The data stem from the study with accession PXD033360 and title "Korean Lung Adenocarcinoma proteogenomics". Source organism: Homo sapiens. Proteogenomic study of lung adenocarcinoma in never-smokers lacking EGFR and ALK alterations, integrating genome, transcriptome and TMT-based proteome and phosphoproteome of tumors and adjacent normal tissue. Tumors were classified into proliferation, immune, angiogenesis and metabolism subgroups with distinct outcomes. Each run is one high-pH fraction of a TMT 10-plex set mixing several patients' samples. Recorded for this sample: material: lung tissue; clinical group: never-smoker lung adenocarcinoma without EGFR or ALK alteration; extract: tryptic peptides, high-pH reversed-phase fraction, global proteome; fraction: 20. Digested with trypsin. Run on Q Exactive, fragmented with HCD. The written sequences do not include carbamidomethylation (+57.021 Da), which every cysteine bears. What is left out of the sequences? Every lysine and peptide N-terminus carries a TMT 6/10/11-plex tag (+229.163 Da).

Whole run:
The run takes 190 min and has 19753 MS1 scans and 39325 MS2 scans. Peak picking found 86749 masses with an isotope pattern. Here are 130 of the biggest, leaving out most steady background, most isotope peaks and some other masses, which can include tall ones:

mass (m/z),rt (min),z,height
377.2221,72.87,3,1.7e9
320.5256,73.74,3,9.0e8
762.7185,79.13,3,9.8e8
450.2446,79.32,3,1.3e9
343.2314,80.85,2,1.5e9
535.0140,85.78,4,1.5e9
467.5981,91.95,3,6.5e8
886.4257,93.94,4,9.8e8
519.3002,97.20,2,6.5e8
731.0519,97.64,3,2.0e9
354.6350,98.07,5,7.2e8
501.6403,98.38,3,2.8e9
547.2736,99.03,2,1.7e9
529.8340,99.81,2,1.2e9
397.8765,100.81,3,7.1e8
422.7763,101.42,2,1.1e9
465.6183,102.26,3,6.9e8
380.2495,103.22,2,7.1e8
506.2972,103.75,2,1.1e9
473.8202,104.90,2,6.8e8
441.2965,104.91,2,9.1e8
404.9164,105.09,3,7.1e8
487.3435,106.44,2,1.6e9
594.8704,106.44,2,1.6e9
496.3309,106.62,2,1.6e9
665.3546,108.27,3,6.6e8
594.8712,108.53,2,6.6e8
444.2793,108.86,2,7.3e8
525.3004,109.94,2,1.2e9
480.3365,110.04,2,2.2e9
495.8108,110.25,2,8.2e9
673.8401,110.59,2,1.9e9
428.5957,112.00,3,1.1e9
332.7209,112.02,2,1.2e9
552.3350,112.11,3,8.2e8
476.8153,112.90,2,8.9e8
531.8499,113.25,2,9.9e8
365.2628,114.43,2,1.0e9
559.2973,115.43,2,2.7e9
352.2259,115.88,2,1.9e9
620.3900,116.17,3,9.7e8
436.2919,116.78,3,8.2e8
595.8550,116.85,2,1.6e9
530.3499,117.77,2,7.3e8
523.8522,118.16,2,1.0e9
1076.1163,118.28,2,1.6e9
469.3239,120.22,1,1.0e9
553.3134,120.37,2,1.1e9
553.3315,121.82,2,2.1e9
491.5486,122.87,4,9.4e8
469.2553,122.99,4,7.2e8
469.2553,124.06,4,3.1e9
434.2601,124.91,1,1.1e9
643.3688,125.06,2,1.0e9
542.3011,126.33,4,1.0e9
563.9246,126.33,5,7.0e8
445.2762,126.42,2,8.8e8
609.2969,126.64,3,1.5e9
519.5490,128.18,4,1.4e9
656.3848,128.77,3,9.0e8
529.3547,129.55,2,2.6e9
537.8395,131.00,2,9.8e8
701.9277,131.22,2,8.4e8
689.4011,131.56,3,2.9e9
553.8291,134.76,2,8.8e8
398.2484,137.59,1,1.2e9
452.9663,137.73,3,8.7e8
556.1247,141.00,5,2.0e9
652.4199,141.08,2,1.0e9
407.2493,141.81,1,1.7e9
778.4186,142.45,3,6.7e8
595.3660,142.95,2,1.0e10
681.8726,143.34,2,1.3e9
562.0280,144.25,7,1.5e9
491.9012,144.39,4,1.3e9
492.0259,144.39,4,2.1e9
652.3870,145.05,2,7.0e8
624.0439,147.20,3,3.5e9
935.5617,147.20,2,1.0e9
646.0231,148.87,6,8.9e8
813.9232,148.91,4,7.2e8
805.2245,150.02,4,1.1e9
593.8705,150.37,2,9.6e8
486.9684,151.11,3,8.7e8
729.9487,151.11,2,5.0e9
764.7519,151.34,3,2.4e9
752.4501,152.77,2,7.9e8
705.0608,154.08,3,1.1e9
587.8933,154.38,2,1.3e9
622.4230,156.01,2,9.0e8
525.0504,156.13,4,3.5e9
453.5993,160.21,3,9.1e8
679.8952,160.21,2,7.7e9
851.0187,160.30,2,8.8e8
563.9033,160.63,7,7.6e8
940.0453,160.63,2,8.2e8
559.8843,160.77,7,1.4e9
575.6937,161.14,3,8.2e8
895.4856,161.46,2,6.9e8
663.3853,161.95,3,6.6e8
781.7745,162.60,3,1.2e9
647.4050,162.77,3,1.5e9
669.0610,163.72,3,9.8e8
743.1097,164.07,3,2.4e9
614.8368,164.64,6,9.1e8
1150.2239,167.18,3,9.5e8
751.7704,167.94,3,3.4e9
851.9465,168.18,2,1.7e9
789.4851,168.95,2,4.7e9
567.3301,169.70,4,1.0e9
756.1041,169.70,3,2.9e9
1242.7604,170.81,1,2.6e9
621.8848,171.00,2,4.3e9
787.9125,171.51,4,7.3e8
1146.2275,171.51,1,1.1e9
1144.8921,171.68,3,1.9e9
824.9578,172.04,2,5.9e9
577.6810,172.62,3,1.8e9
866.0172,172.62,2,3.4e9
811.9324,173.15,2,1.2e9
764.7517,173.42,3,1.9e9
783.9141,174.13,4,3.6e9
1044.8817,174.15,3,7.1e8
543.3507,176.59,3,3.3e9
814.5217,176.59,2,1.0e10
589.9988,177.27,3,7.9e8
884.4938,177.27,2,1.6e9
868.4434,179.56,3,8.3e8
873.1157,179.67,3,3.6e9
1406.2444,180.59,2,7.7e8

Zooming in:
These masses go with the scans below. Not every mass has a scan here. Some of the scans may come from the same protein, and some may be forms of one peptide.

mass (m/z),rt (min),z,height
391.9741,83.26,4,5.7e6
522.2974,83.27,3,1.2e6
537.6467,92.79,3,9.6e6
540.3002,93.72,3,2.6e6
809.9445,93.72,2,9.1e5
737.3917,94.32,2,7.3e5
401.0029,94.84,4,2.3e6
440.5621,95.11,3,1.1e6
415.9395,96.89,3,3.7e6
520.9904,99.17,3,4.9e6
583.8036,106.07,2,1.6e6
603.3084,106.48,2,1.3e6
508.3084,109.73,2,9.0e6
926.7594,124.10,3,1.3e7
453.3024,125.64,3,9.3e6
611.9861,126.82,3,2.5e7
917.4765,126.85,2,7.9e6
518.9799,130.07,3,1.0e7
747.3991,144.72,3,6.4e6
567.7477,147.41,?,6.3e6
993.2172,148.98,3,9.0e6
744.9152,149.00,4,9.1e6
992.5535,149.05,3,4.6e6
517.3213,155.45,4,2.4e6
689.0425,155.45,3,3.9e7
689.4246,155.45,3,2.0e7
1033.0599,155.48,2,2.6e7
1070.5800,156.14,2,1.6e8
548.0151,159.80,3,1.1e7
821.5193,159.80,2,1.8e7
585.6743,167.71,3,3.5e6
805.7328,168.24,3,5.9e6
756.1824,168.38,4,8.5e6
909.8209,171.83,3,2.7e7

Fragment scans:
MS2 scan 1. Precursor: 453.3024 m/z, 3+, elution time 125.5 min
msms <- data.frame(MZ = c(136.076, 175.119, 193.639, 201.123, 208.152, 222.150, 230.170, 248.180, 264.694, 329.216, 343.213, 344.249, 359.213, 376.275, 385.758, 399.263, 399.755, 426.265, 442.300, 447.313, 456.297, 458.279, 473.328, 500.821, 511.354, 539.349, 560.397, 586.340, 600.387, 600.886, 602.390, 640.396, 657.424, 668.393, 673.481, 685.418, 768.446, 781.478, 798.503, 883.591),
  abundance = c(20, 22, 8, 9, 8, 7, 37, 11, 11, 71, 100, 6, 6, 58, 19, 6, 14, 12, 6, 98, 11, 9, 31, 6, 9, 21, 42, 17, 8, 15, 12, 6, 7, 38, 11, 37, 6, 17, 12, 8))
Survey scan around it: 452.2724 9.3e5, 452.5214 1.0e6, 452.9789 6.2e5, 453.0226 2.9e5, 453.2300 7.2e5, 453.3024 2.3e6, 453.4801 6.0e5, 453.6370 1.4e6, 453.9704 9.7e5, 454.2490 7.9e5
What it could be: {"RGLEILAK": "firm, 99%"}
Interpreted peaks:
- 193.639: b1(2+)
- 222.150: b2(2+)
- 230.170: cleaved tag
- 343.213: b4(2+)
- 376.275: y1
- 399.755: b5(2+)
- 426.265: b2-NH3
- 447.313: y2
- 456.297: b6(2+)
- 539.349: b3-NH3
- 560.397: y3
- 657.424: a4
- 668.393: b4-NH3
- 673.481: y4
- 685.418: b4
- 781.478: b5-NH3
- 798.503: b5

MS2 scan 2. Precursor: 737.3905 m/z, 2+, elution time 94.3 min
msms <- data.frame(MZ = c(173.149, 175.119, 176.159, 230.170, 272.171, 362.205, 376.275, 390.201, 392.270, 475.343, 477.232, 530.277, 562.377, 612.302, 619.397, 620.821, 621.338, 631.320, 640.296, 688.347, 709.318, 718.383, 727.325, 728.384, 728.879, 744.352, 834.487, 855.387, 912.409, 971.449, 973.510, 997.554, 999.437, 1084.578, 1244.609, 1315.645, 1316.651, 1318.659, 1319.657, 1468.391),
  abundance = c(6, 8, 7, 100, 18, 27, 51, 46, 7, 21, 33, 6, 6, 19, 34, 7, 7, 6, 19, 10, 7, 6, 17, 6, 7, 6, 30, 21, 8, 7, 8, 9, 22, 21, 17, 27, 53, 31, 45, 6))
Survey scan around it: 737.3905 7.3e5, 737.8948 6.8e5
What it could be: {"CSYSQGSVK": "firm, 99%"}
Interpreted peaks:
- 230.170: cleaved tag
- 362.205: a1
- 376.275: y1
- 390.201: b1
- 475.343: y2
- 477.232: b2
- 562.377: y3
- 612.302: a3
- 619.397: y4
- 640.296: b3
- 709.318: b4-H2O
- 727.325: b4
- 728.384: parent-H2O(2+)
- 728.879: parent-NH3(2+)
- 834.487: y6
- 855.387: b5
- 912.409: b6
- 971.449: a7
- 997.554: y7
- 999.437: b7
- 1084.578: y8

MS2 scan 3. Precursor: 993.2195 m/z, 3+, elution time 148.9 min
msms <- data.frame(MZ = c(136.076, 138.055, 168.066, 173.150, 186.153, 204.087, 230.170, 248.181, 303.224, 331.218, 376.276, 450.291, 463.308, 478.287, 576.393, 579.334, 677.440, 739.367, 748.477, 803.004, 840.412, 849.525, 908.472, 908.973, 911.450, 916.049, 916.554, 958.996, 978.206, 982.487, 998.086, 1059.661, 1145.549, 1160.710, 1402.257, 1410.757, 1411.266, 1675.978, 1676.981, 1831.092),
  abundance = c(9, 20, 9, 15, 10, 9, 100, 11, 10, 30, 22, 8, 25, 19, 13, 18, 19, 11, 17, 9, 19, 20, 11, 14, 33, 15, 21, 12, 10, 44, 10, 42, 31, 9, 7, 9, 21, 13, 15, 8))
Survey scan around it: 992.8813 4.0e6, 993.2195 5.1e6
What it could be: {"TFTCTAAYPESKTPLTATLSK as its M+2 isotope": "firm, 99%"}
Interpreted peaks:
- 136.076: Y immonium
- 230.170: cleaved tag
- 303.224: a1
- 331.218: b1
- 376.276: y1
- 450.291: a2
- 463.308: y2
- 478.287: b2
- 576.393: y3
- 579.334: b3
- 677.440: y4
- 739.367: b4
- 748.477: y5
- 803.004: y11(2+)
- 840.412: b5
- 849.525: y6
- 908.472: b12(2+)
- 908.973: b12(2+) M+1
- 911.450: b6
- 916.049: y13(2+)
- 916.554: y13(2+) M+1
- 958.996: b13(2+)
- 982.487: b7
- 1059.661: y8
- 1145.549: b8
- 1160.710: y9
- 1831.092: y13

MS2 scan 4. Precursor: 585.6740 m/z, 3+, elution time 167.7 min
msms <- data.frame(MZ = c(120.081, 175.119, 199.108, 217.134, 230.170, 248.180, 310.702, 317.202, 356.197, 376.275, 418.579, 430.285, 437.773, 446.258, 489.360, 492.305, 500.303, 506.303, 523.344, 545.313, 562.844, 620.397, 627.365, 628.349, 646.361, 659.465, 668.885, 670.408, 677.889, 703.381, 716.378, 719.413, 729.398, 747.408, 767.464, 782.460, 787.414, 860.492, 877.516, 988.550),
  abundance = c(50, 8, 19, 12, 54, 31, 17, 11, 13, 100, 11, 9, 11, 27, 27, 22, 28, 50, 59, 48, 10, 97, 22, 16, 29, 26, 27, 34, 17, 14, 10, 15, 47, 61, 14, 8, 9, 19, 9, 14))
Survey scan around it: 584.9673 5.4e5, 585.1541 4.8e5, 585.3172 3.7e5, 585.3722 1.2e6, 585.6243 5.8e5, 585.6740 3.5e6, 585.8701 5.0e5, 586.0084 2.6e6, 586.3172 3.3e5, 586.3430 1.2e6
What it could be: {"SLDTTLQFPFK": "firm, 99%"}
Interpreted peaks:
- 120.081: F immonium
- 230.170: cleaved tag
- 310.702: y3(2+)
- 317.202: b1
- 376.275: y1
- 430.285: b2
- 523.344: y2
- 545.313: b3
- 620.397: y3
- 628.349: b4-H2O
- 646.361: b4
- 719.413: a5
- 729.398: b5-H2O
- 747.408: b5
- 767.464: y4
- 860.492: b6
- 988.550: b7

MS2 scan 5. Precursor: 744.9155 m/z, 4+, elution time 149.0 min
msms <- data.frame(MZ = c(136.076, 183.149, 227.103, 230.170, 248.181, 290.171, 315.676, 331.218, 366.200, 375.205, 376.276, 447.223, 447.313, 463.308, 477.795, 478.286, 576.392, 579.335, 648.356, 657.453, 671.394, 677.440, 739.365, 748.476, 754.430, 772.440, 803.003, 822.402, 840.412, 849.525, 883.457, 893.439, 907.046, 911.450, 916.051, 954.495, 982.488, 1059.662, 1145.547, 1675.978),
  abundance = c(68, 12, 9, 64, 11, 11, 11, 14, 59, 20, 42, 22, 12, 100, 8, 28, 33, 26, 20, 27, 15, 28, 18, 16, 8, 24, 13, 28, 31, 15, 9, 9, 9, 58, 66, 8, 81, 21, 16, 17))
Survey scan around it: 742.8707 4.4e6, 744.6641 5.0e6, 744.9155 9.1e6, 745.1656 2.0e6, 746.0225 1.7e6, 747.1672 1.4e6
What it could be: {"TFTCTAAYPESKTPLTATLSK as its M+1 isotope": "firm, 99%"}
Interpreted peaks:
- 136.076: Y immonium
- 227.103: int(PE)
- 230.170: cleaved tag
- 331.218: b1
- 376.276: y1
- 463.308: y2
- 478.286: b2
- 576.392: y3
- 579.335: b3
- 671.394: int(PESK)
- 677.440: y4
- 739.365: b4
- 748.476: y5
- 772.440: int(PESKT)
- 803.003: y11(2+)
- 822.402: b5-H2O
- 840.412: b5
- 849.525: y6
- 883.457: a6
- 893.439: b6-H2O
- 907.046: y13-H2O(2+)
- 911.450: b6
- 916.051: y13(2+)
- 954.495: a7
- 982.488: b7
- 1059.662: y8
- 1145.547: b8

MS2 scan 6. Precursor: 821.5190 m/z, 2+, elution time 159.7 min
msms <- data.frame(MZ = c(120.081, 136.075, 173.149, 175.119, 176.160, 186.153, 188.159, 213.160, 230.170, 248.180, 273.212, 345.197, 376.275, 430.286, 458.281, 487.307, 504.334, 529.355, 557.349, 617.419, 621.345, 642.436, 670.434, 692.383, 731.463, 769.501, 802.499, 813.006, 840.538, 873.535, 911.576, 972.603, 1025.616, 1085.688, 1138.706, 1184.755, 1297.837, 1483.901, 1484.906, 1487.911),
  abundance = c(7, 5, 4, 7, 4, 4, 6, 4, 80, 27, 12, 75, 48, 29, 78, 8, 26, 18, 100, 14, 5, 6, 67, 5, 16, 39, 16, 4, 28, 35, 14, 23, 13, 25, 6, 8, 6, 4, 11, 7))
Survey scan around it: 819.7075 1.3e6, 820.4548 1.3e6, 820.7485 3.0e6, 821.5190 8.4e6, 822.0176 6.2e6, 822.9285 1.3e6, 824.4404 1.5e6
What it could be: {"DLVIVAANLQK": "firm, 99%"}
Interpreted peaks:
- 213.160: int(LV)
- 230.170: cleaved tag
- 345.197: b1
- 376.275: y1
- 430.286: a2
- 458.281: b2
- 487.307: y2-NH3
- 504.334: y2
- 529.355: a3
- 557.349: b3
- 617.419: y3
- 642.436: a4
- 670.434: b4
- 731.463: y4
- 769.501: b5
- 802.499: y5
- 813.006: parent-NH3(2+)
- 840.538: b6
- 873.535: y6
- 911.576: b7
- 972.603: y7
- 1025.616: b8
- 1085.688: y8
- 1138.706: b9
- 1184.755: y9
- 1297.837: y10

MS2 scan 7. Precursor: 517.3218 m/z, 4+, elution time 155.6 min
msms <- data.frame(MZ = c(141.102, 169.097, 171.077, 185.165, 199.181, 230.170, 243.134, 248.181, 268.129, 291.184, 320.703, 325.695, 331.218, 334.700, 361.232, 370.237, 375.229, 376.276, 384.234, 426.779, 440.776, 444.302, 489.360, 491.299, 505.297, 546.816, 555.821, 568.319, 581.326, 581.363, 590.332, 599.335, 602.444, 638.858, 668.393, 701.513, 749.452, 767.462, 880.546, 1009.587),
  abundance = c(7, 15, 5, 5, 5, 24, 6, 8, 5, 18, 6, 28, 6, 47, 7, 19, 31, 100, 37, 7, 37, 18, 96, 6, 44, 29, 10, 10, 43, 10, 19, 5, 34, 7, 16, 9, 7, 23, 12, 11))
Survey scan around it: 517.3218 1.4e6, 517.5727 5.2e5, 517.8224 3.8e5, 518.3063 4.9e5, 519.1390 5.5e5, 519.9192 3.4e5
What it could be: {"TIHSVLETSPAVLLK": "firm, 99%"}
Interpreted peaks:
- 141.102: int(PA-CO)
- 169.097: int(PA)
- 230.170: cleaved tag
- 243.134: int(LE)
- 291.184: b3(2+)
- 325.695: b4-H2O(2+)
- 331.218: b1
- 334.700: b4(2+)
- 375.229: b5-H2O(2+)
- 376.276: y1
- 384.234: b5(2+)
- 440.776: b6(2+)
- 444.302: b2
- 489.360: y2
- 505.297: b7(2+)
- 546.816: b8-H2O(2+)
- 555.821: b8(2+)
- 581.363: b3
- 590.332: b9-H2O(2+)
- 599.335: b9(2+)
- 602.444: y3
- 638.858: b10-H2O(2+)
- 668.393: b4
- 701.513: y4
- 749.452: b5-H2O
- 767.462: b5
- 880.546: b6
- 1009.587: b7

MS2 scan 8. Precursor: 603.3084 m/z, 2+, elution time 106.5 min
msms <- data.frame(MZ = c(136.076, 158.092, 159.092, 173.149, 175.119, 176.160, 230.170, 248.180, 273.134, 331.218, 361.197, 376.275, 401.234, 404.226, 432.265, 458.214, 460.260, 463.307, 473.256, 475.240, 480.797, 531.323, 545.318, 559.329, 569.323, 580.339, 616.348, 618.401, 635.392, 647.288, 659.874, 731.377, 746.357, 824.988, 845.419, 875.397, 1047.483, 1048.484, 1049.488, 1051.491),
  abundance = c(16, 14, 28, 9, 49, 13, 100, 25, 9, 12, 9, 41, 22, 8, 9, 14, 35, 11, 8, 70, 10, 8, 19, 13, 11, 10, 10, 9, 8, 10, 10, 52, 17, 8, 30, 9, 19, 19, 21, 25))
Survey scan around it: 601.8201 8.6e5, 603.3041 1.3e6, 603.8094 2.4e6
What it could be: {"TEVGDNWR": "firm, 99%"}
Interpreted peaks:
- 158.092: y1-NH3
- 159.092: W immonium
- 175.119: y1
- 230.170: cleaved tag
- 331.218: b1
- 361.197: y2
- 432.265: a2
- 458.214: y3-NH3
- 460.260: b2
- 475.240: y3
- 559.329: b3
- 616.348: b4
- 647.288: y5
- 731.377: b5
- 746.357: y6
- 845.419: b6
- 875.397: y7

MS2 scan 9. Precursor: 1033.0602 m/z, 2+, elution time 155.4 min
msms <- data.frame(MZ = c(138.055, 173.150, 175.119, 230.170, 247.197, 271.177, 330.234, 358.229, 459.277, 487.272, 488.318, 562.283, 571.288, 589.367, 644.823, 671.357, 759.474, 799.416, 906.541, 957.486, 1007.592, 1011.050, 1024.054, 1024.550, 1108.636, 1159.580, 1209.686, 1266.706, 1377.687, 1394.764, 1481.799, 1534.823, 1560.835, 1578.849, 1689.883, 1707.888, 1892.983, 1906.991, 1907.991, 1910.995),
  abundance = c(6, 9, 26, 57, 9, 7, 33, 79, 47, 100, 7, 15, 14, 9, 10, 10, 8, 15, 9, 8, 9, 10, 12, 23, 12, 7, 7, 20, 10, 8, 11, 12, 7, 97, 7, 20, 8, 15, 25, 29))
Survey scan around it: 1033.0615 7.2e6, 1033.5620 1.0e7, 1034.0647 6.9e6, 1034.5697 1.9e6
What it could be: {"QEPSQGTTTFAVTSILR": "firm, 99%"}
Interpreted peaks:
- 175.119: y1
- 230.170: cleaved tag
- 271.177: y2-NH3
- 330.234: a1
- 358.229: b1
- 459.277: a2
- 487.272: b2
- 488.318: y4
- 589.367: y5
- 671.357: b4
- 759.474: y7
- 799.416: b5
- 906.541: y8
- 957.486: b7
- 1007.592: y9
- 1024.054: parent-H2O(2+)
- 1024.550: parent-NH3(2+)
- 1108.636: y10
- 1159.580: b9
- 1209.686: y11
- 1266.706: y12
- 1377.687: b11
- 1394.764: y13
- 1481.799: y14
- 1560.835: y15-H2O
- 1578.849: y15
- 1689.883: y16-H2O
- 1707.888: y16

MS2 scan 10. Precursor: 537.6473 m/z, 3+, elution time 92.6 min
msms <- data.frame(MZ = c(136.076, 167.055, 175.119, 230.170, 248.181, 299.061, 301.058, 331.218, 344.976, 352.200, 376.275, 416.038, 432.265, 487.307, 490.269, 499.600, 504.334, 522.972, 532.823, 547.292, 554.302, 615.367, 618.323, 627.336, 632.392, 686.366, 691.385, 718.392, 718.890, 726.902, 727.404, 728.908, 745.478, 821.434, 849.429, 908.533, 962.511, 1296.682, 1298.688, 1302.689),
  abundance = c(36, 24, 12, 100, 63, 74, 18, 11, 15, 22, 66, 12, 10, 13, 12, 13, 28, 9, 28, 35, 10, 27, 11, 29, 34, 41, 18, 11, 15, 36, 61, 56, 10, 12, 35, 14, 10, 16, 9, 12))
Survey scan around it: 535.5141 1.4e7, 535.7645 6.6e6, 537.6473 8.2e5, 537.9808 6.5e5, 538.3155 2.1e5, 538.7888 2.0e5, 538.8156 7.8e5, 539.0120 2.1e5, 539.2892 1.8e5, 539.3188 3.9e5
What it could be: {"TTDRYIQQK": "firm, 99%"}
Interpreted peaks:
- 136.076: Y immonium
- 230.170: cleaved tag
- 331.218: b1
- 352.200: b4(2+)
- 376.275: y1
- 432.265: b2
- 487.307: y2-NH3
- 490.269: b6(2+)
- 504.334: y2
- 532.823: y6(2+)
- 547.292: b3
- 554.302: b7(2+)
- 615.367: y3-NH3
- 632.392: y3
- 686.366: b4-NH3
- 745.478: y4
- 849.429: b5-NH3
- 908.533: y5
- 962.511: b6-NH3

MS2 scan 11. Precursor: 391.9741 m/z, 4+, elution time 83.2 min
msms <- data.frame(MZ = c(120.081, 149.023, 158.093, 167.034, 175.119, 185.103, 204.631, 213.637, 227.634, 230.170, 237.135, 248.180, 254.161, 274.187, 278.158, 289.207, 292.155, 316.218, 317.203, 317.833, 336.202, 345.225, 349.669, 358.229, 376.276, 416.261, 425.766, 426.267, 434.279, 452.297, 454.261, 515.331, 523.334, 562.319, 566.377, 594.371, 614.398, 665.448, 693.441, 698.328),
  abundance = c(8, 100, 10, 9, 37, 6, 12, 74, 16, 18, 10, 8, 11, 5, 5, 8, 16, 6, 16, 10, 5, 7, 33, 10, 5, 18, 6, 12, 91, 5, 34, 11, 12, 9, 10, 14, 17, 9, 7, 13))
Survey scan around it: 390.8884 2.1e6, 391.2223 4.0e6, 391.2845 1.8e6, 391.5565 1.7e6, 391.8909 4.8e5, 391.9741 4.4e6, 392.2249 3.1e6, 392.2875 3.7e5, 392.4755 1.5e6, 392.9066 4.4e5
What it could be: {"SHEDPRVVAAVR": "firm, 99%"}
Interpreted peaks:
- 158.093: y1-NH3
- 175.119: y1
- 227.634: b2(2+)
- 230.170: cleaved tag
- 254.161: int(PR)
- 274.187: y2
- 289.207: a1
- 292.155: b3(2+)
- 317.203: b1
- 317.833: b6(3+)
- 345.225: y3
- 349.669: b4(2+)
- 416.261: y4
- 425.766: y8-NH3(2+)
- 426.267: a2
- 434.279: y8(2+)
- 452.297: int(PRVV)
- 454.261: b2
- 515.331: y5
- 523.334: int(PRVVA)
- 594.371: int(PRVVAA)
- 614.398: y6
- 698.328: b4

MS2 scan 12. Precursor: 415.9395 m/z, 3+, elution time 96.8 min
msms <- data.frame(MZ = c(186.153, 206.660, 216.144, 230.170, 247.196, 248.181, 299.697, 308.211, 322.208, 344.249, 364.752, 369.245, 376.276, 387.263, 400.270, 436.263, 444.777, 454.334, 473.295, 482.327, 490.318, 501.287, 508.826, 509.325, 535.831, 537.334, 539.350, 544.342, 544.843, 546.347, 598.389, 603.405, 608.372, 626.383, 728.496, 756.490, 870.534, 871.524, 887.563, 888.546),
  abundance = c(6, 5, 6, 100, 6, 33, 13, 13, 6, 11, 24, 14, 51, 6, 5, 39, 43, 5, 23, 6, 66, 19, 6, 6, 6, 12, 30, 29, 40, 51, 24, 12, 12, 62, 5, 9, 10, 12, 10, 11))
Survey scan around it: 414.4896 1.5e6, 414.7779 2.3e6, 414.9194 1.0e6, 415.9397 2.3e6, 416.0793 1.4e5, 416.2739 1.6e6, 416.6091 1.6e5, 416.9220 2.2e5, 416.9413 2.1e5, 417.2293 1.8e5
What it could be: {"RLGSLNK": "good, 90%"}
Interpreted peaks:
- 230.170: cleaved tag
- 322.208: b4(2+)
- 376.276: y1
- 473.295: y2-NH3
- 482.327: b2-NH3
- 490.318: y2
- 539.350: b3-NH3
- 603.405: y3
- 626.383: b4-NH3
- 728.496: a5
- 756.490: b5
- 870.534: b6

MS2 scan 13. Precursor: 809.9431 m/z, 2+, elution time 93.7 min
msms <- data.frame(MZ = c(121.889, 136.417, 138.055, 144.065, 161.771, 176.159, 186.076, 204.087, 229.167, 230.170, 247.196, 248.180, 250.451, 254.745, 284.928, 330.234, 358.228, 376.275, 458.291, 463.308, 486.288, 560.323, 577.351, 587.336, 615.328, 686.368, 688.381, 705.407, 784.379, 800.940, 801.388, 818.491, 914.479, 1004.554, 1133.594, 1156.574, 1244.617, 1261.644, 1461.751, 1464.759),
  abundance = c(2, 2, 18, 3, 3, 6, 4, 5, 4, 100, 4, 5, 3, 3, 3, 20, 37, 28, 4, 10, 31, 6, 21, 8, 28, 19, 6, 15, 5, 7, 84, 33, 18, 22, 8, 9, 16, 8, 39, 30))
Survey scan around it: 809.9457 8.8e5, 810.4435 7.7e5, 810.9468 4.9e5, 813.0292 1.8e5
What it could be: {"QQEADIQNSK": "firm, 99%"}
Interpreted peaks:
- 230.170: cleaved tag
- 330.234: a1
- 358.228: b1
- 376.275: y1
- 458.291: a2
- 463.308: y2
- 486.288: b2
- 560.323: y3-NH3
- 577.351: y3
- 587.336: a3
- 615.328: b3
- 686.368: b4
- 688.381: y4-NH3
- 705.407: y4
- 800.940: parent-H2O(2+)
- 801.388: b5
- 818.491: y5
- 914.479: b6
- 1004.554: y7
- 1133.594: y8
- 1156.574: b8
- 1244.617: y9-NH3
- 1261.644: y9

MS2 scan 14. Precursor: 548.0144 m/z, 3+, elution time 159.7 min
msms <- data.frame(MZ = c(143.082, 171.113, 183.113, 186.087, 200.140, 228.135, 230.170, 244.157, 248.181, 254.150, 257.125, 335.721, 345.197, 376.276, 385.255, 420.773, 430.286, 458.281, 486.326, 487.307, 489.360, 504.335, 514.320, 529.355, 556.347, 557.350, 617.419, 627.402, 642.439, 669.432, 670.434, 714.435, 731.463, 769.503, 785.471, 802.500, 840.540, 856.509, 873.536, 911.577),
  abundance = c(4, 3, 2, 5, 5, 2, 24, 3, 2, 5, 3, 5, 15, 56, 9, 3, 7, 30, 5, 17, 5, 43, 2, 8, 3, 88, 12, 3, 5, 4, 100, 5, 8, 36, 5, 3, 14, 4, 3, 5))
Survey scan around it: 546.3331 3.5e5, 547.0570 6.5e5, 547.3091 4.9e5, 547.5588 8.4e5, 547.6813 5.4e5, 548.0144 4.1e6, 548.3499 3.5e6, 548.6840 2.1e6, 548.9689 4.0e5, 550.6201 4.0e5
Same neutral mass as scan 6, in a different charge state and at about the same time. Recurring here: that scan's b6, b7, y1, y2, y3, y4, y5 and y6.
What it could be: {"DLVIVAANLQK": "firm, 99%"}
Interpreted peaks:
- 143.082: int(AA)
- 171.113: int(VA)
- 186.087: int(AN)
- 200.140: int(NL-CO)
- 228.135: int(NL)
- 230.170: cleaved tag
- 244.157: y2-NH3(2+)
- 257.125: int(AAN)
- 345.197: b1
- 376.276: y1
- 430.286: a2
- 458.281: b2
- 486.326: y2-H2O
- 487.307: y2-NH3
- 504.335: y2
- 529.355: a3
- 557.350: b3
- 617.419: y3
- 642.439: a4
- 670.434: b4
- 714.435: y4-NH3
- 731.463: y4
- 769.503: b5
- 785.471: y5-NH3
- 802.500: y5
- 840.540: b6
- 856.509: y6-NH3
- 873.536: y6
- 911.577: b7

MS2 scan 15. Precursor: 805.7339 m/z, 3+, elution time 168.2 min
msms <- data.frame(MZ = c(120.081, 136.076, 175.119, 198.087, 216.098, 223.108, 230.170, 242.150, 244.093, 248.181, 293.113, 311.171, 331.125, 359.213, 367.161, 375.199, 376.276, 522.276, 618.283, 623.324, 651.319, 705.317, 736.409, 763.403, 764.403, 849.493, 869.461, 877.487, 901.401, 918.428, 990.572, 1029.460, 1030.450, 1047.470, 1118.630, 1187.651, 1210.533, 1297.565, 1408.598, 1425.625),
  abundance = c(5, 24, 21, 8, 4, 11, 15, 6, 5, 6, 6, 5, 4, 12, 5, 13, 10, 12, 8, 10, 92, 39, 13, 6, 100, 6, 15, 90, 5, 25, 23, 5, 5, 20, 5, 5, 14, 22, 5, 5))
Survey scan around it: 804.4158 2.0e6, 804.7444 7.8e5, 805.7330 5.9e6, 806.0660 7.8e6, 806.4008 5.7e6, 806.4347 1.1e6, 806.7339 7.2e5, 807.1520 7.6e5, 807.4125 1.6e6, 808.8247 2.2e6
What it could be: {"EYEILLQSYENVSNEAER": "firm, 99%"}
Interpreted peaks:
- 136.076: Y immonium
- 175.119: y1
- 198.087: int(QS-H2O)
- 216.098: int(QS)
- 230.170: cleaved tag
- 242.150: int(LQ)
- 244.093: int(EN)
- 293.113: int(YE)
- 331.125: int(SNE)
- 359.213: b1
- 375.199: y3
- 522.276: b2
- 618.283: y5
- 623.324: a3
- 651.319: b3
- 705.317: y6
- 736.409: a4
- 764.403: b4
- 849.493: a5
- 877.487: b5
- 901.401: y8-NH3
- 918.428: y8
- 990.572: b6
- 1029.460: y9-H2O
- 1030.450: y9-NH3
- 1047.470: y9
- 1118.630: b7
- 1187.651: b8-H2O
- 1210.533: y10
- 1297.565: y11
- 1408.598: y12-NH3
- 1425.625: y12

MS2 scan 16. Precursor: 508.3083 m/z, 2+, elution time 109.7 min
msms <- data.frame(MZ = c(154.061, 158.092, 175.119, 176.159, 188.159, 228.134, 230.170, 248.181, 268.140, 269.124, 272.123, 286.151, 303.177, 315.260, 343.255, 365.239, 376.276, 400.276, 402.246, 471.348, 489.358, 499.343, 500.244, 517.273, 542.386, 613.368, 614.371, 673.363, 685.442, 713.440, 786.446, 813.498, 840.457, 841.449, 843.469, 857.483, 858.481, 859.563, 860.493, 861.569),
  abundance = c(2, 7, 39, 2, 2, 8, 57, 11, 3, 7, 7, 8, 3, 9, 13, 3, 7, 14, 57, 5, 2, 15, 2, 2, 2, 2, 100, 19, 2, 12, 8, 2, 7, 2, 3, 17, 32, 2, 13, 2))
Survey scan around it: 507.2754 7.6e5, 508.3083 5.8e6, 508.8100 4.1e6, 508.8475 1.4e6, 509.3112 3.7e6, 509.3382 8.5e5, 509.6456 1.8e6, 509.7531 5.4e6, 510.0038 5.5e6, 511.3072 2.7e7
What it could be: {"LGVDVQR": "firm, 99%"}
Interpreted peaks:
- 158.092: y1-NH3
- 175.119: y1
- 228.134: int(VQ)
- 230.170: cleaved tag
- 272.123: int(GVD)
- 286.151: y2-NH3
- 303.177: y2
- 315.260: a1
- 343.255: b1
- 400.276: b2
- 402.246: y3
- 471.348: a3
- 499.343: b3
- 500.244: y4-NH3
- 517.273: y4
- 614.371: b4
- 673.363: y6
- 685.442: a5
- 713.440: b5

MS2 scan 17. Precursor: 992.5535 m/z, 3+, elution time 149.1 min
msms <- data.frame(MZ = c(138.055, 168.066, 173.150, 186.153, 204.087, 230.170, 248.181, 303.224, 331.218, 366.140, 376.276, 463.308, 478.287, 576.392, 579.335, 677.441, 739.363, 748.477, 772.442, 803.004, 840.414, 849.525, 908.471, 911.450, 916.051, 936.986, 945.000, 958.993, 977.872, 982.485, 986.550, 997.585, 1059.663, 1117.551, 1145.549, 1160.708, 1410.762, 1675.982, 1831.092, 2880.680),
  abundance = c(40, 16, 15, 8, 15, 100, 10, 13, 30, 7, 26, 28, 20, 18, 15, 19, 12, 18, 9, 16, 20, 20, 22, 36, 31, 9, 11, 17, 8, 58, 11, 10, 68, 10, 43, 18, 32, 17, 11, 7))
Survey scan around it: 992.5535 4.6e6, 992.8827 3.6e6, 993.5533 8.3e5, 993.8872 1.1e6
What it could be: {"TFTCTAAYPESKTPLTATLSK": "firm, 99%"}
Interpreted peaks:
- 230.170: cleaved tag
- 303.224: a1
- 331.218: b1
- 376.276: y1
- 463.308: y2
- 478.287: b2
- 576.392: y3
- 579.335: b3
- 677.441: y4
- 739.363: b4
- 748.477: y5
- 772.442: int(PESKT)
- 803.004: y11(2+)
- 840.414: b5
- 849.525: y6
- 908.471: b12(2+)
- 911.450: b6
- 916.051: y13(2+)
- 958.993: b13(2+)
- 982.485: b7
- 986.550: parent-H2O(3+)
- 997.585: y14(2+)
- 1059.663: y8
- 1117.551: a8
- 1145.549: b8
- 1160.708: y9
- 1831.092: y13

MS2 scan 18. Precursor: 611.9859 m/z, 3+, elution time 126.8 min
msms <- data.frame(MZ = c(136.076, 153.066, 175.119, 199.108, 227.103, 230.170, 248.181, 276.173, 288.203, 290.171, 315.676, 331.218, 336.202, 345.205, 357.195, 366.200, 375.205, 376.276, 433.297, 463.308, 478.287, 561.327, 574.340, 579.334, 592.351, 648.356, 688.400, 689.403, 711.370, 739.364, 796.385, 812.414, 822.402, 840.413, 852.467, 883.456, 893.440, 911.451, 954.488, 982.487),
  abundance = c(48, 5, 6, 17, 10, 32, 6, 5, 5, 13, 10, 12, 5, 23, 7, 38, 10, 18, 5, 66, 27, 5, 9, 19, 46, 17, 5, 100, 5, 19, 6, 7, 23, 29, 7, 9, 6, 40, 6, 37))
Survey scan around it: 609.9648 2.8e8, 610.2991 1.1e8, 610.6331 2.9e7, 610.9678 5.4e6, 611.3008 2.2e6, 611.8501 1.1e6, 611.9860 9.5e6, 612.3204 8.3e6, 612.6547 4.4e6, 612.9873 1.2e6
Relative to scan 17, the neutral mass is about 1141.70 Da lighter. Recurring here: scan 17's b2, b3, b4, b5, b6, b7, y1 and y2. Moved by the same mass, divided by the ion's charge: that scan's y13 to 689.403 (y4 here), y13(2+) to 345.205 (y4(2+) here).
What it could be: {"TFTCTAAYPESK": "firm, 99%"}
Interpreted peaks:
- 136.076: Y immonium
- 199.108: int(PE-CO)
- 227.103: int(PE)
- 230.170: cleaved tag
- 331.218: b1
- 336.202: y4-H2O(2+)
- 345.205: y4(2+)
- 376.276: y1
- 463.308: y2
- 478.287: b2
- 561.327: b3-H2O
- 574.340: y3-H2O
- 579.334: b3
- 592.351: y3
- 689.403: y4
- 711.370: a4
- 739.364: b4
- 812.414: a5
- 822.402: b5-H2O
- 840.413: b5
- 852.467: y5
- 883.456: a6
- 893.440: b6-H2O
- 911.451: b6
- 954.488: a7
- 982.487: b7

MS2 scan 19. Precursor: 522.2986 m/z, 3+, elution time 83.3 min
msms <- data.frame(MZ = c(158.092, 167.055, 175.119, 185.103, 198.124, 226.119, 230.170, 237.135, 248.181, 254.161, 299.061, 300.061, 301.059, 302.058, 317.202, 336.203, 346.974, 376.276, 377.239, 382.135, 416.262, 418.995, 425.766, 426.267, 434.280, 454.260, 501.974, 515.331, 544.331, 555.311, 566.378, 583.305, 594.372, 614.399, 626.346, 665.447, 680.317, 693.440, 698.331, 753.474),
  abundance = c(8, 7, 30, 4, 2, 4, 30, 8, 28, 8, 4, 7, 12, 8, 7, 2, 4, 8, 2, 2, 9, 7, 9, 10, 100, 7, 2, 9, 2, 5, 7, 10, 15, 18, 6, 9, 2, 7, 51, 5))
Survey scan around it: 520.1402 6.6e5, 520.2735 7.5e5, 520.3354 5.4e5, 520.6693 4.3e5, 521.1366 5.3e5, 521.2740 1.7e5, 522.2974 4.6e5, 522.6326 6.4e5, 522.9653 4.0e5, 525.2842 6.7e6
Same neutral mass as scan 11, at another charge and at about the same time. Shared peaks include that scan's b1, b2, b4, y1, y4, y5, y6 and y8(2+).
What it could be: {"SHEDPRVVAAVR": "firm, 99%"}
Interpreted peaks:
- 158.092: y1-NH3
- 175.119: y1
- 230.170: cleaved tag
- 254.161: int(PR)
- 317.202: b1
- 377.239: y7-NH3(2+)
- 382.135: int(HED)
- 416.262: y4
- 425.766: y8-NH3(2+)
- 426.267: a2
- 434.280: y8(2+)
- 454.260: b2
- 515.331: y5
- 555.311: a3
- 583.305: b3
- 594.372: int(PRVVAA)
- 614.399: y6
- 680.317: b4-H2O
- 698.331: b4
- 753.474: y7-NH3

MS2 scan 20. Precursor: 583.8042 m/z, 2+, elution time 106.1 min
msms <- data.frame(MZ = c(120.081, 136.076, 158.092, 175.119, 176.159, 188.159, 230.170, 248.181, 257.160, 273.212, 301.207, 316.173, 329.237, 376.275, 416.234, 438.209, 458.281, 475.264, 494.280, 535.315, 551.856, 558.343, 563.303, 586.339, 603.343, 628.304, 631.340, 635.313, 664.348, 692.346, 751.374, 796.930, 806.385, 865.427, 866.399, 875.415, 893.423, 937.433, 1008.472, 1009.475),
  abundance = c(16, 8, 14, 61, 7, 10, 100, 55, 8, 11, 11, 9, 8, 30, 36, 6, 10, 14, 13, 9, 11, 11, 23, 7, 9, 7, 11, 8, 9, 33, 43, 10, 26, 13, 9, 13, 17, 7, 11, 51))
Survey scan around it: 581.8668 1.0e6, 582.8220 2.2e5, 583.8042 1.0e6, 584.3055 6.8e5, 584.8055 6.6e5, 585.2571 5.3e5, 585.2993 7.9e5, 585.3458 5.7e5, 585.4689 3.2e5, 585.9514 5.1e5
What it could be: {"ADFENSVR": "firm, 99%"}
Interpreted peaks:
- 120.081: F immonium
- 158.092: y1-NH3
- 175.119: y1
- 230.170: cleaved tag
- 257.160: y2-NH3
- 273.212: a1
- 301.207: b1
- 416.234: b2
- 475.264: y4
- 563.303: b3
- 664.348: a4
- 692.346: b4
- 751.374: y6
- 806.385: b5
- 865.427: a6
- 866.399: y7
- 875.415: b6-H2O
- 893.423: b6

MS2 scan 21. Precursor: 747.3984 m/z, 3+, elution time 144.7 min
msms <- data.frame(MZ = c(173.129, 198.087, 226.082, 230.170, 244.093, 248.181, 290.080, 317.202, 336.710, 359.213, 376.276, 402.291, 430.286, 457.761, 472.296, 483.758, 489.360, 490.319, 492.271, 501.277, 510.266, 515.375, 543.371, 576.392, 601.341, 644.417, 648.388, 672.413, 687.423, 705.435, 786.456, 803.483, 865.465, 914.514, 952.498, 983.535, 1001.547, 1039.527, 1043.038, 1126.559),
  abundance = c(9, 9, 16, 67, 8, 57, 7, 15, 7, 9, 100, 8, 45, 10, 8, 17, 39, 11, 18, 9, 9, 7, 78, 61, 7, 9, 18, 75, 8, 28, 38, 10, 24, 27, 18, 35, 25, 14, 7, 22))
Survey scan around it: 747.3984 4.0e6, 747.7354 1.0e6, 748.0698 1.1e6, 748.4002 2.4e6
What it could be: {"SLLENQSLSSSCESLK": "firm, 99%"}
Interpreted peaks:
- 226.082: int(EN-H2O)
- 230.170: cleaved tag
- 244.093: int(EN)
- 290.080: int(CE)
- 317.202: b1
- 376.276: y1
- 402.291: a2
- 430.286: b2
- 489.360: y2
- 515.375: a3
- 543.371: b3
- 576.392: y3
- 644.417: a4
- 672.413: b4
- 687.423: y4-H2O
- 705.435: y4
- 786.456: b5
- 865.465: y5
- 914.514: b6
- 952.498: y6
- 983.535: b7-H2O
- 1001.547: b7
- 1039.527: y7
- 1126.559: y8

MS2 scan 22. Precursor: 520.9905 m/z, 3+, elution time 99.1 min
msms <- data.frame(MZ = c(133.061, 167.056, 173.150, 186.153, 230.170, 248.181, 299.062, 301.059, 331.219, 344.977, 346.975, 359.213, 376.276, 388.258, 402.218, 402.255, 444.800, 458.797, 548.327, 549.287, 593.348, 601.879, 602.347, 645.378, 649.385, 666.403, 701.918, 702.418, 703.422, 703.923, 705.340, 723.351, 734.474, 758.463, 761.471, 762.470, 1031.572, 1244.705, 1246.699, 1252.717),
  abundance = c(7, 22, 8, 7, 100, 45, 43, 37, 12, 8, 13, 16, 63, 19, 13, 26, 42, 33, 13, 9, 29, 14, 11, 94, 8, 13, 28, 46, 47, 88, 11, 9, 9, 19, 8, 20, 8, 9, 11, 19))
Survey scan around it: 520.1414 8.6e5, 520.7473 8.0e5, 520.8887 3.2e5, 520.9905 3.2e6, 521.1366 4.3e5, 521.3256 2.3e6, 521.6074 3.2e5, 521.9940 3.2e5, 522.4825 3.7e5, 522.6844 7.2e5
What it could be: {"ESKLPGDK": "firm, 99%"}
Interpreted peaks:
- 230.170: cleaved tag
- 331.219: a1
- 359.213: b1
- 376.276: y1
- 402.255: b3(2+)
- 458.797: b4(2+)
- 548.327: y3
- 593.348: b7(2+)
- 601.879: y7(2+)
- 645.378: y4
- 758.463: y5

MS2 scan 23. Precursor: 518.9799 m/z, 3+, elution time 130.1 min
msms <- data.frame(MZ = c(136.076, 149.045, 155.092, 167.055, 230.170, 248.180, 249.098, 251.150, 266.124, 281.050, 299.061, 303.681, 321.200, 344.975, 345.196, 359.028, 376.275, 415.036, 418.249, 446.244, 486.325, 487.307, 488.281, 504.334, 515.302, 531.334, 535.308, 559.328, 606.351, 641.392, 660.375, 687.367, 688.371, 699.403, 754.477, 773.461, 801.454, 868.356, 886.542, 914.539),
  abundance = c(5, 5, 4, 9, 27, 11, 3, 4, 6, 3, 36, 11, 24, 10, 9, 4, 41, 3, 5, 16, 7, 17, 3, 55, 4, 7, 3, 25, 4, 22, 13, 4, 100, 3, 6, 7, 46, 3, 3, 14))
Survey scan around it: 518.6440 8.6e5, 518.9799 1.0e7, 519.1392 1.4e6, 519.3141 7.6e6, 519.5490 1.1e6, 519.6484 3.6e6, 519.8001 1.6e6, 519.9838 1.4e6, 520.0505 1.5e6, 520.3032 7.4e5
What it could be: {"DTLELLHQK": "firm, 99%"}
Interpreted peaks:
- 230.170: cleaved tag
- 251.150: int(LH)
- 266.124: int(HQ)
- 321.200: y3(2+)
- 345.196: b1
- 376.275: y1
- 418.249: a2
- 446.244: b2
- 486.325: y2-H2O
- 487.307: y2-NH3
- 504.334: y2
- 531.334: a3
- 559.328: b3
- 641.392: y3
- 660.375: a4
- 688.371: b4
- 754.477: y4
- 773.461: a5
- 801.454: b5
- 886.542: a6
- 914.539: b6

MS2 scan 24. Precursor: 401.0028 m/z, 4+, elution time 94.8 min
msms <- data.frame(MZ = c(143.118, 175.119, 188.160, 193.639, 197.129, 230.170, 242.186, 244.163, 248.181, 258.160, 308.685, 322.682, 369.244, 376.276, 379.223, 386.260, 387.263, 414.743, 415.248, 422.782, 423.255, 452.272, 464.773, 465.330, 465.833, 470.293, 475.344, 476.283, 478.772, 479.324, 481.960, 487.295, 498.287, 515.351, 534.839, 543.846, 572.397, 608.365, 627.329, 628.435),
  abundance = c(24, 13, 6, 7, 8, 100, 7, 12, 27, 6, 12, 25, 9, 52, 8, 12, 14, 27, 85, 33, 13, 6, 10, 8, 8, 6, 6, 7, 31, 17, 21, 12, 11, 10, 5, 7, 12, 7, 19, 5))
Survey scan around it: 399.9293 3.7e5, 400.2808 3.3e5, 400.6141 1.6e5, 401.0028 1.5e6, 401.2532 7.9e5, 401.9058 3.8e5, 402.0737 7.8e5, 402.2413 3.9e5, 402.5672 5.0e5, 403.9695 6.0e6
What it could be: {"REELAQIRK": "firm, 99%"}
Interpreted peaks:
- 193.639: b1(2+)
- 230.170: cleaved tag
- 258.160: b2(2+)
- 322.682: b3(2+)
- 376.276: y1
- 379.223: b4(2+)
- 387.263: y4(2+)
- 414.743: b5(2+)
- 422.782: y5(2+)
- 478.772: b6(2+)
- 479.324: y6(2+)
- 498.287: b2-NH3
- 515.351: y2-NH3
- 534.839: y7-H2O(2+)
- 543.846: y7(2+)
- 608.365: y8(2+)
- 627.329: b3-NH3
- 628.435: y3-NH3

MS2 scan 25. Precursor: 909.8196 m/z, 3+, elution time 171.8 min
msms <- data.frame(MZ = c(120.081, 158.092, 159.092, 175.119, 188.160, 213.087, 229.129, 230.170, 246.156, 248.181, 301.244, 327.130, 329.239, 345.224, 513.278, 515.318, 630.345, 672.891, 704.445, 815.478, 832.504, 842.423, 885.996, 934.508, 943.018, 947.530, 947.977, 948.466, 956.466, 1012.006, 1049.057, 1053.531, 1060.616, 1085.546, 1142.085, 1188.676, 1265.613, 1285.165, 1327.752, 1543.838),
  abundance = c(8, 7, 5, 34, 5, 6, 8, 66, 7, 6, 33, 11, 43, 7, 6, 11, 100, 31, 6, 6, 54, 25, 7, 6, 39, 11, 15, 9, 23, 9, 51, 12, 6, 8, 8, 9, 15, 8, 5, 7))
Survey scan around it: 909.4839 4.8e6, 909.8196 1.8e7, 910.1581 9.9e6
What it could be: {"VWDPDNPLTDRQIDQFLVVAR as its M+1 isotope": "firm, 99%"}
Interpreted peaks:
- 120.081: F immonium
- 158.092: y1-NH3
- 159.092: W immonium
- 175.119: y1
- 213.087: int(DP)
- 229.129: y2-NH3
- 230.170: cleaved tag
- 246.156: y2
- 301.244: a1
- 327.130: int(PDN)
- 329.239: b1
- 345.224: y3
- 513.278: int(DRQI)
- 515.318: b2
- 630.345: b3
- 672.891: y11(2+)
- 704.445: y6
- 815.478: y7-NH3
- 832.504: y7
- 842.423: b5
- 885.996: y15(2+)
- 934.508: y16-NH3(2+)
- 943.018: y16(2+)
- 947.530: y8
- 947.977: b14(2+)
- 956.466: b6
- 1012.006: b15(2+)
- 1049.057: y18(2+)
- 1060.616: y9
- 1085.546: b16(2+)
- 1142.085: b17(2+)
- 1188.676: y10
- 1327.752: y11-NH3

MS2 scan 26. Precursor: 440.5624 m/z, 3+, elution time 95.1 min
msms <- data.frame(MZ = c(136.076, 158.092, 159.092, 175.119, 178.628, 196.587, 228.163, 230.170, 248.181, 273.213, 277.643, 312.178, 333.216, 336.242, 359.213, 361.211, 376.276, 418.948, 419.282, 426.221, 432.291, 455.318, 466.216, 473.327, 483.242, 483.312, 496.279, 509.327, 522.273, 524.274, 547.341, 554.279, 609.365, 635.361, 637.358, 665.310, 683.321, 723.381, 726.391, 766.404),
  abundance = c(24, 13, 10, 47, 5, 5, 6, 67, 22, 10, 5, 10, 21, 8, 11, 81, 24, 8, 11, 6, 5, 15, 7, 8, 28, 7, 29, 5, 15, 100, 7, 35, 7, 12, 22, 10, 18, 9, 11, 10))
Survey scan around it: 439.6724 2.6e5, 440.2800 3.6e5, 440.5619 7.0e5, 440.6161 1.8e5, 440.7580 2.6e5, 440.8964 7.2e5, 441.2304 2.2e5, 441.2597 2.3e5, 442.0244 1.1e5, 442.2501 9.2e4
What it could be: {"MYIEAGNHR": "firm, 99%"}
Interpreted peaks:
- 136.076: Y immonium
- 158.092: y1-NH3
- 175.119: y1
- 230.170: cleaved tag
- 277.643: y5(2+)
- 312.178: y2
- 333.216: a1
- 361.211: b1
- 426.221: y3
- 466.216: y4-NH3
- 483.242: y4
- 496.279: a2
- 524.274: b2
- 554.279: y5
- 609.365: a3
- 637.358: b3
- 665.310: y6-H2O
- 683.321: y6
- 766.404: b4

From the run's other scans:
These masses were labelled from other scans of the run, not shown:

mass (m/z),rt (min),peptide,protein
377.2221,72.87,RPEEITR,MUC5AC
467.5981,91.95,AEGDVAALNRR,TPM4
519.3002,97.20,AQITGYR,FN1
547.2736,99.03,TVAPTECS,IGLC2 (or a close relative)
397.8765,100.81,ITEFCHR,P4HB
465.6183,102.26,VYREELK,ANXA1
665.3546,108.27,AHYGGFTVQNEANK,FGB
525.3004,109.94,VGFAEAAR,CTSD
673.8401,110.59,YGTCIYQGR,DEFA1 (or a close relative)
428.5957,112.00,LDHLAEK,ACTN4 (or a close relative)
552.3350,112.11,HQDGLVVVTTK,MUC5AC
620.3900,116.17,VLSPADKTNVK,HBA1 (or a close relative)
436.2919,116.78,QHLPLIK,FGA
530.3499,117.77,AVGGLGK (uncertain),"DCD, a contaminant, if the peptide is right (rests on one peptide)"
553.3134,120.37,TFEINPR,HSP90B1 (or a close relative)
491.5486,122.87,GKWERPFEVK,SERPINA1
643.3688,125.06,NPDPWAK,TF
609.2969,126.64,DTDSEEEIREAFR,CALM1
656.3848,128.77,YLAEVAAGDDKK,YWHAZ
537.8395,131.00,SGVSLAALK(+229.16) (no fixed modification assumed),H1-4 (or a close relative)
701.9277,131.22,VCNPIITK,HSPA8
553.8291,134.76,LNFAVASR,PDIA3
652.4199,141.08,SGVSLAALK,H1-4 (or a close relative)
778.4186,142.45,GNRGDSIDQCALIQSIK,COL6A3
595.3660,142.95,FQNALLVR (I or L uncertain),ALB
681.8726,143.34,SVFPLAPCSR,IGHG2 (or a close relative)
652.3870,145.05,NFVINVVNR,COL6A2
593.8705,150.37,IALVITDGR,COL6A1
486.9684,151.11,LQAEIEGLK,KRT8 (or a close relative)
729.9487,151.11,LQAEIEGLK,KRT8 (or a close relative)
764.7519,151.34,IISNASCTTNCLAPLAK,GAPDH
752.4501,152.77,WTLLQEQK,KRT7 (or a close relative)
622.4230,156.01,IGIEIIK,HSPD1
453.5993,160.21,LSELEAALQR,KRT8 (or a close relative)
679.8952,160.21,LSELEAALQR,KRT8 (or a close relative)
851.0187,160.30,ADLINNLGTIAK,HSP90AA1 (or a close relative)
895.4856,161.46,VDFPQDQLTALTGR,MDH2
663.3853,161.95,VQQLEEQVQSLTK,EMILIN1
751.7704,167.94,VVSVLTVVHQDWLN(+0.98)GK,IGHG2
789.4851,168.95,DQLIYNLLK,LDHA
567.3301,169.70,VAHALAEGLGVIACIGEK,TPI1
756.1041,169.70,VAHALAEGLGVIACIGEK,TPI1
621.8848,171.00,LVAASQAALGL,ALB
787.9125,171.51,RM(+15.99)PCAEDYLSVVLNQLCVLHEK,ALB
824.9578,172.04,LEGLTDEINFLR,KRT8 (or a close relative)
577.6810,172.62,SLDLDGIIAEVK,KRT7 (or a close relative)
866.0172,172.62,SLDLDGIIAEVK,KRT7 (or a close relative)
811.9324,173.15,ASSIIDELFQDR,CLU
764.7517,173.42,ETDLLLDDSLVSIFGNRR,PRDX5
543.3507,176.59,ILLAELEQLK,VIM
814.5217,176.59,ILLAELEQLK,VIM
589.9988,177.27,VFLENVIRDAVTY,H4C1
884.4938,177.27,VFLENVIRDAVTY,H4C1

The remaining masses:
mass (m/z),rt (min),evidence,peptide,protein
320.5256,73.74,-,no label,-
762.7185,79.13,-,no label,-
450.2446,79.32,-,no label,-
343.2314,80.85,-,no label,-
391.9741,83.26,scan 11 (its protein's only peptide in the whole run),SHEDPRVVAAVR,NIPSNAP3A (or a close relative) (rests on one peptide)
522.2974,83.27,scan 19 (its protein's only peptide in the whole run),SHEDPRVVAAVR,NIPSNAP3A (or a close relative) (rests on one peptide)
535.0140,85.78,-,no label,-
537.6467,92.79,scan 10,TTDRYIQQK,MTA2
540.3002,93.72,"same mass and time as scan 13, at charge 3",QQEADIQNSK,GOLGB1
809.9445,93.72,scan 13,QQEADIQNSK,GOLGB1
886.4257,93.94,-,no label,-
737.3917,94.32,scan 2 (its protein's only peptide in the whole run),CSYSQGSVK,UBR7 (rests on one peptide)
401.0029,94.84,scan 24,REELAQIRK,NUB1
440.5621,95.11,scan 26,MYIEAGNHR,IFIT1
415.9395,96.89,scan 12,RLGSLNK,DDX47
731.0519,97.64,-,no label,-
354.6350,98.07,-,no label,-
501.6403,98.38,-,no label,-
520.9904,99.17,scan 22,ESKLPGDK,CANX
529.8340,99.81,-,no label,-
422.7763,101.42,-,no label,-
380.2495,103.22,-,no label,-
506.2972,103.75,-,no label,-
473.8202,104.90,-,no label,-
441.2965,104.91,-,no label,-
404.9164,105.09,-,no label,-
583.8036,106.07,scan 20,ADFENSVR,IFIT1
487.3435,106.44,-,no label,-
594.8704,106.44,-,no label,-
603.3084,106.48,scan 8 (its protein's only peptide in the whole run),TEVGDNWR,HOOK3 (rests on one peptide)
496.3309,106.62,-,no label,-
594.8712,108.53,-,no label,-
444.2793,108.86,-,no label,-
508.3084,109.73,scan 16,LGVDVQR,CDC42BPB (or a close relative)
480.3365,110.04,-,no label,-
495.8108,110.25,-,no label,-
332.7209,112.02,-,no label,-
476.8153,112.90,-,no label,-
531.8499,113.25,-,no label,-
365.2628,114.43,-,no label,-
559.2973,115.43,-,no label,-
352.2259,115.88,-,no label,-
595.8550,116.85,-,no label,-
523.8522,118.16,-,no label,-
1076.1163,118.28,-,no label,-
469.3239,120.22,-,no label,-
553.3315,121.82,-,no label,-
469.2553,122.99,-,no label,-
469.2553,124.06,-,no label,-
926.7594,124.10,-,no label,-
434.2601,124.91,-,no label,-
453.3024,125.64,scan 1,RGLEILAK,NUB1
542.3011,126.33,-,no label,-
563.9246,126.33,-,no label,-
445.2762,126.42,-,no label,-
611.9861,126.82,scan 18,TFTCTAAYPESK,IGHA1
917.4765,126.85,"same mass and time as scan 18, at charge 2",TFTCTAAYPESK,IGHA1
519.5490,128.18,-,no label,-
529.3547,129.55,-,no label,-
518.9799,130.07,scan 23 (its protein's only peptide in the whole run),DTLELLHQK,TBC1D2B (rests on one peptide)
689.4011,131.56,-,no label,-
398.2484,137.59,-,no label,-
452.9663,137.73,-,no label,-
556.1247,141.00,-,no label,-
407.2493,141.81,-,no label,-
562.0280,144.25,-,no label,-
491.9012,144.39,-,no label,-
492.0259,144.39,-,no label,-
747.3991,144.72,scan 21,SLLENQSLSSSCESLK,GOLGB1
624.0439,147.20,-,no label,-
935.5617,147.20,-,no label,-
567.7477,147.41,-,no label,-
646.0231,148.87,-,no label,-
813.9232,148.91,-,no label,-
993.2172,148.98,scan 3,TFTCTAAYPESKTPLTATLSK as its M+2 isotope,IGHA1
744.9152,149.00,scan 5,TFTCTAAYPESKTPLTATLSK as its M+1 isotope,IGHA1
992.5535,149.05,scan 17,TFTCTAAYPESKTPLTATLSK,IGHA1
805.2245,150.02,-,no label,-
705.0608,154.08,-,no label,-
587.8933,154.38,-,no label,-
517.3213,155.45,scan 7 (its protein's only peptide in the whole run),TIHSVLETSPAVLLK,GALNT4 (rests on one peptide)
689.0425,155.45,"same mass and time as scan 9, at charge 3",QEPSQGTTTFAVTSILR,IGHA1
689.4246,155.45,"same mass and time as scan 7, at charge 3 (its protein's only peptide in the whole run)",TIHSVLETSPAVLLK,GALNT4 (rests on one peptide)
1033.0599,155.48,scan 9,QEPSQGTTTFAVTSILR,IGHA1
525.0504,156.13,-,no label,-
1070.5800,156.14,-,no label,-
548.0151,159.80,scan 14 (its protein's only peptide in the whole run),DLVIVAANLQK,OXSR1 (rests on one peptide)
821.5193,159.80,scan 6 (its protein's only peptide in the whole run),DLVIVAANLQK,OXSR1 (rests on one peptide)
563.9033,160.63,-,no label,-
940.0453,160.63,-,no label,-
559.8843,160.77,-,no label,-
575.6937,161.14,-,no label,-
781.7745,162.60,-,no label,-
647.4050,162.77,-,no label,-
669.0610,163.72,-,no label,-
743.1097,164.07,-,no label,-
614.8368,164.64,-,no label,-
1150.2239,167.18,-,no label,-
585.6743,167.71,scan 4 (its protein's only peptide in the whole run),SLDTTLQFPFK,VAV1 (rests on one peptide)
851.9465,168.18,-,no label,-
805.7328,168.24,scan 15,EYEILLQSYENVSNEAER,GOLGB1
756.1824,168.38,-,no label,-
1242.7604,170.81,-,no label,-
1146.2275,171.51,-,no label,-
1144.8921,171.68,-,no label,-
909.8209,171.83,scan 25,VWDPDNPLTDRQIDQFLVVAR as its M+1 isotope,MTA2
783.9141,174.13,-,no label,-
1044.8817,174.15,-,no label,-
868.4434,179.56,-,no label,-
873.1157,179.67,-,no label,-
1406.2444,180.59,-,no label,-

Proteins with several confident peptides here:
- Scans 1 and 24: 2 peptides of NEDD8 ultimate buster 1 (NUB1, Q9Y5A7). These scans cover residues 191-198 and 415-423 of its 615 residues.
- Scans 3, 5, 9, 17 and 18: 3 peptides of Immunoglobulin heavy constant alpha 1 (IGHA1, P01876). These scans cover residues 201-221 and 283-299 of its 398 residues.
- Scans 10 and 25: 2 peptides of Metastasis-associated protein MTA2 (MTA2, O94776). These scans cover residues 178-198 and 312-320 of its 668 residues.
- Scans 13, 15 and 21: 3 peptides of Golgin subfamily B member 1 (GOLGB1, Q14789). These scans cover residues 1558-1573, 1614-1631 and 2344-2353 of its 3259 residues.
- Scans 20 and 26: 2 peptides of Antiviral innate immune response effector IFIT1 (IFIT1, P09914). These scans cover residues 349-357 and 468-475 of its 478 residues.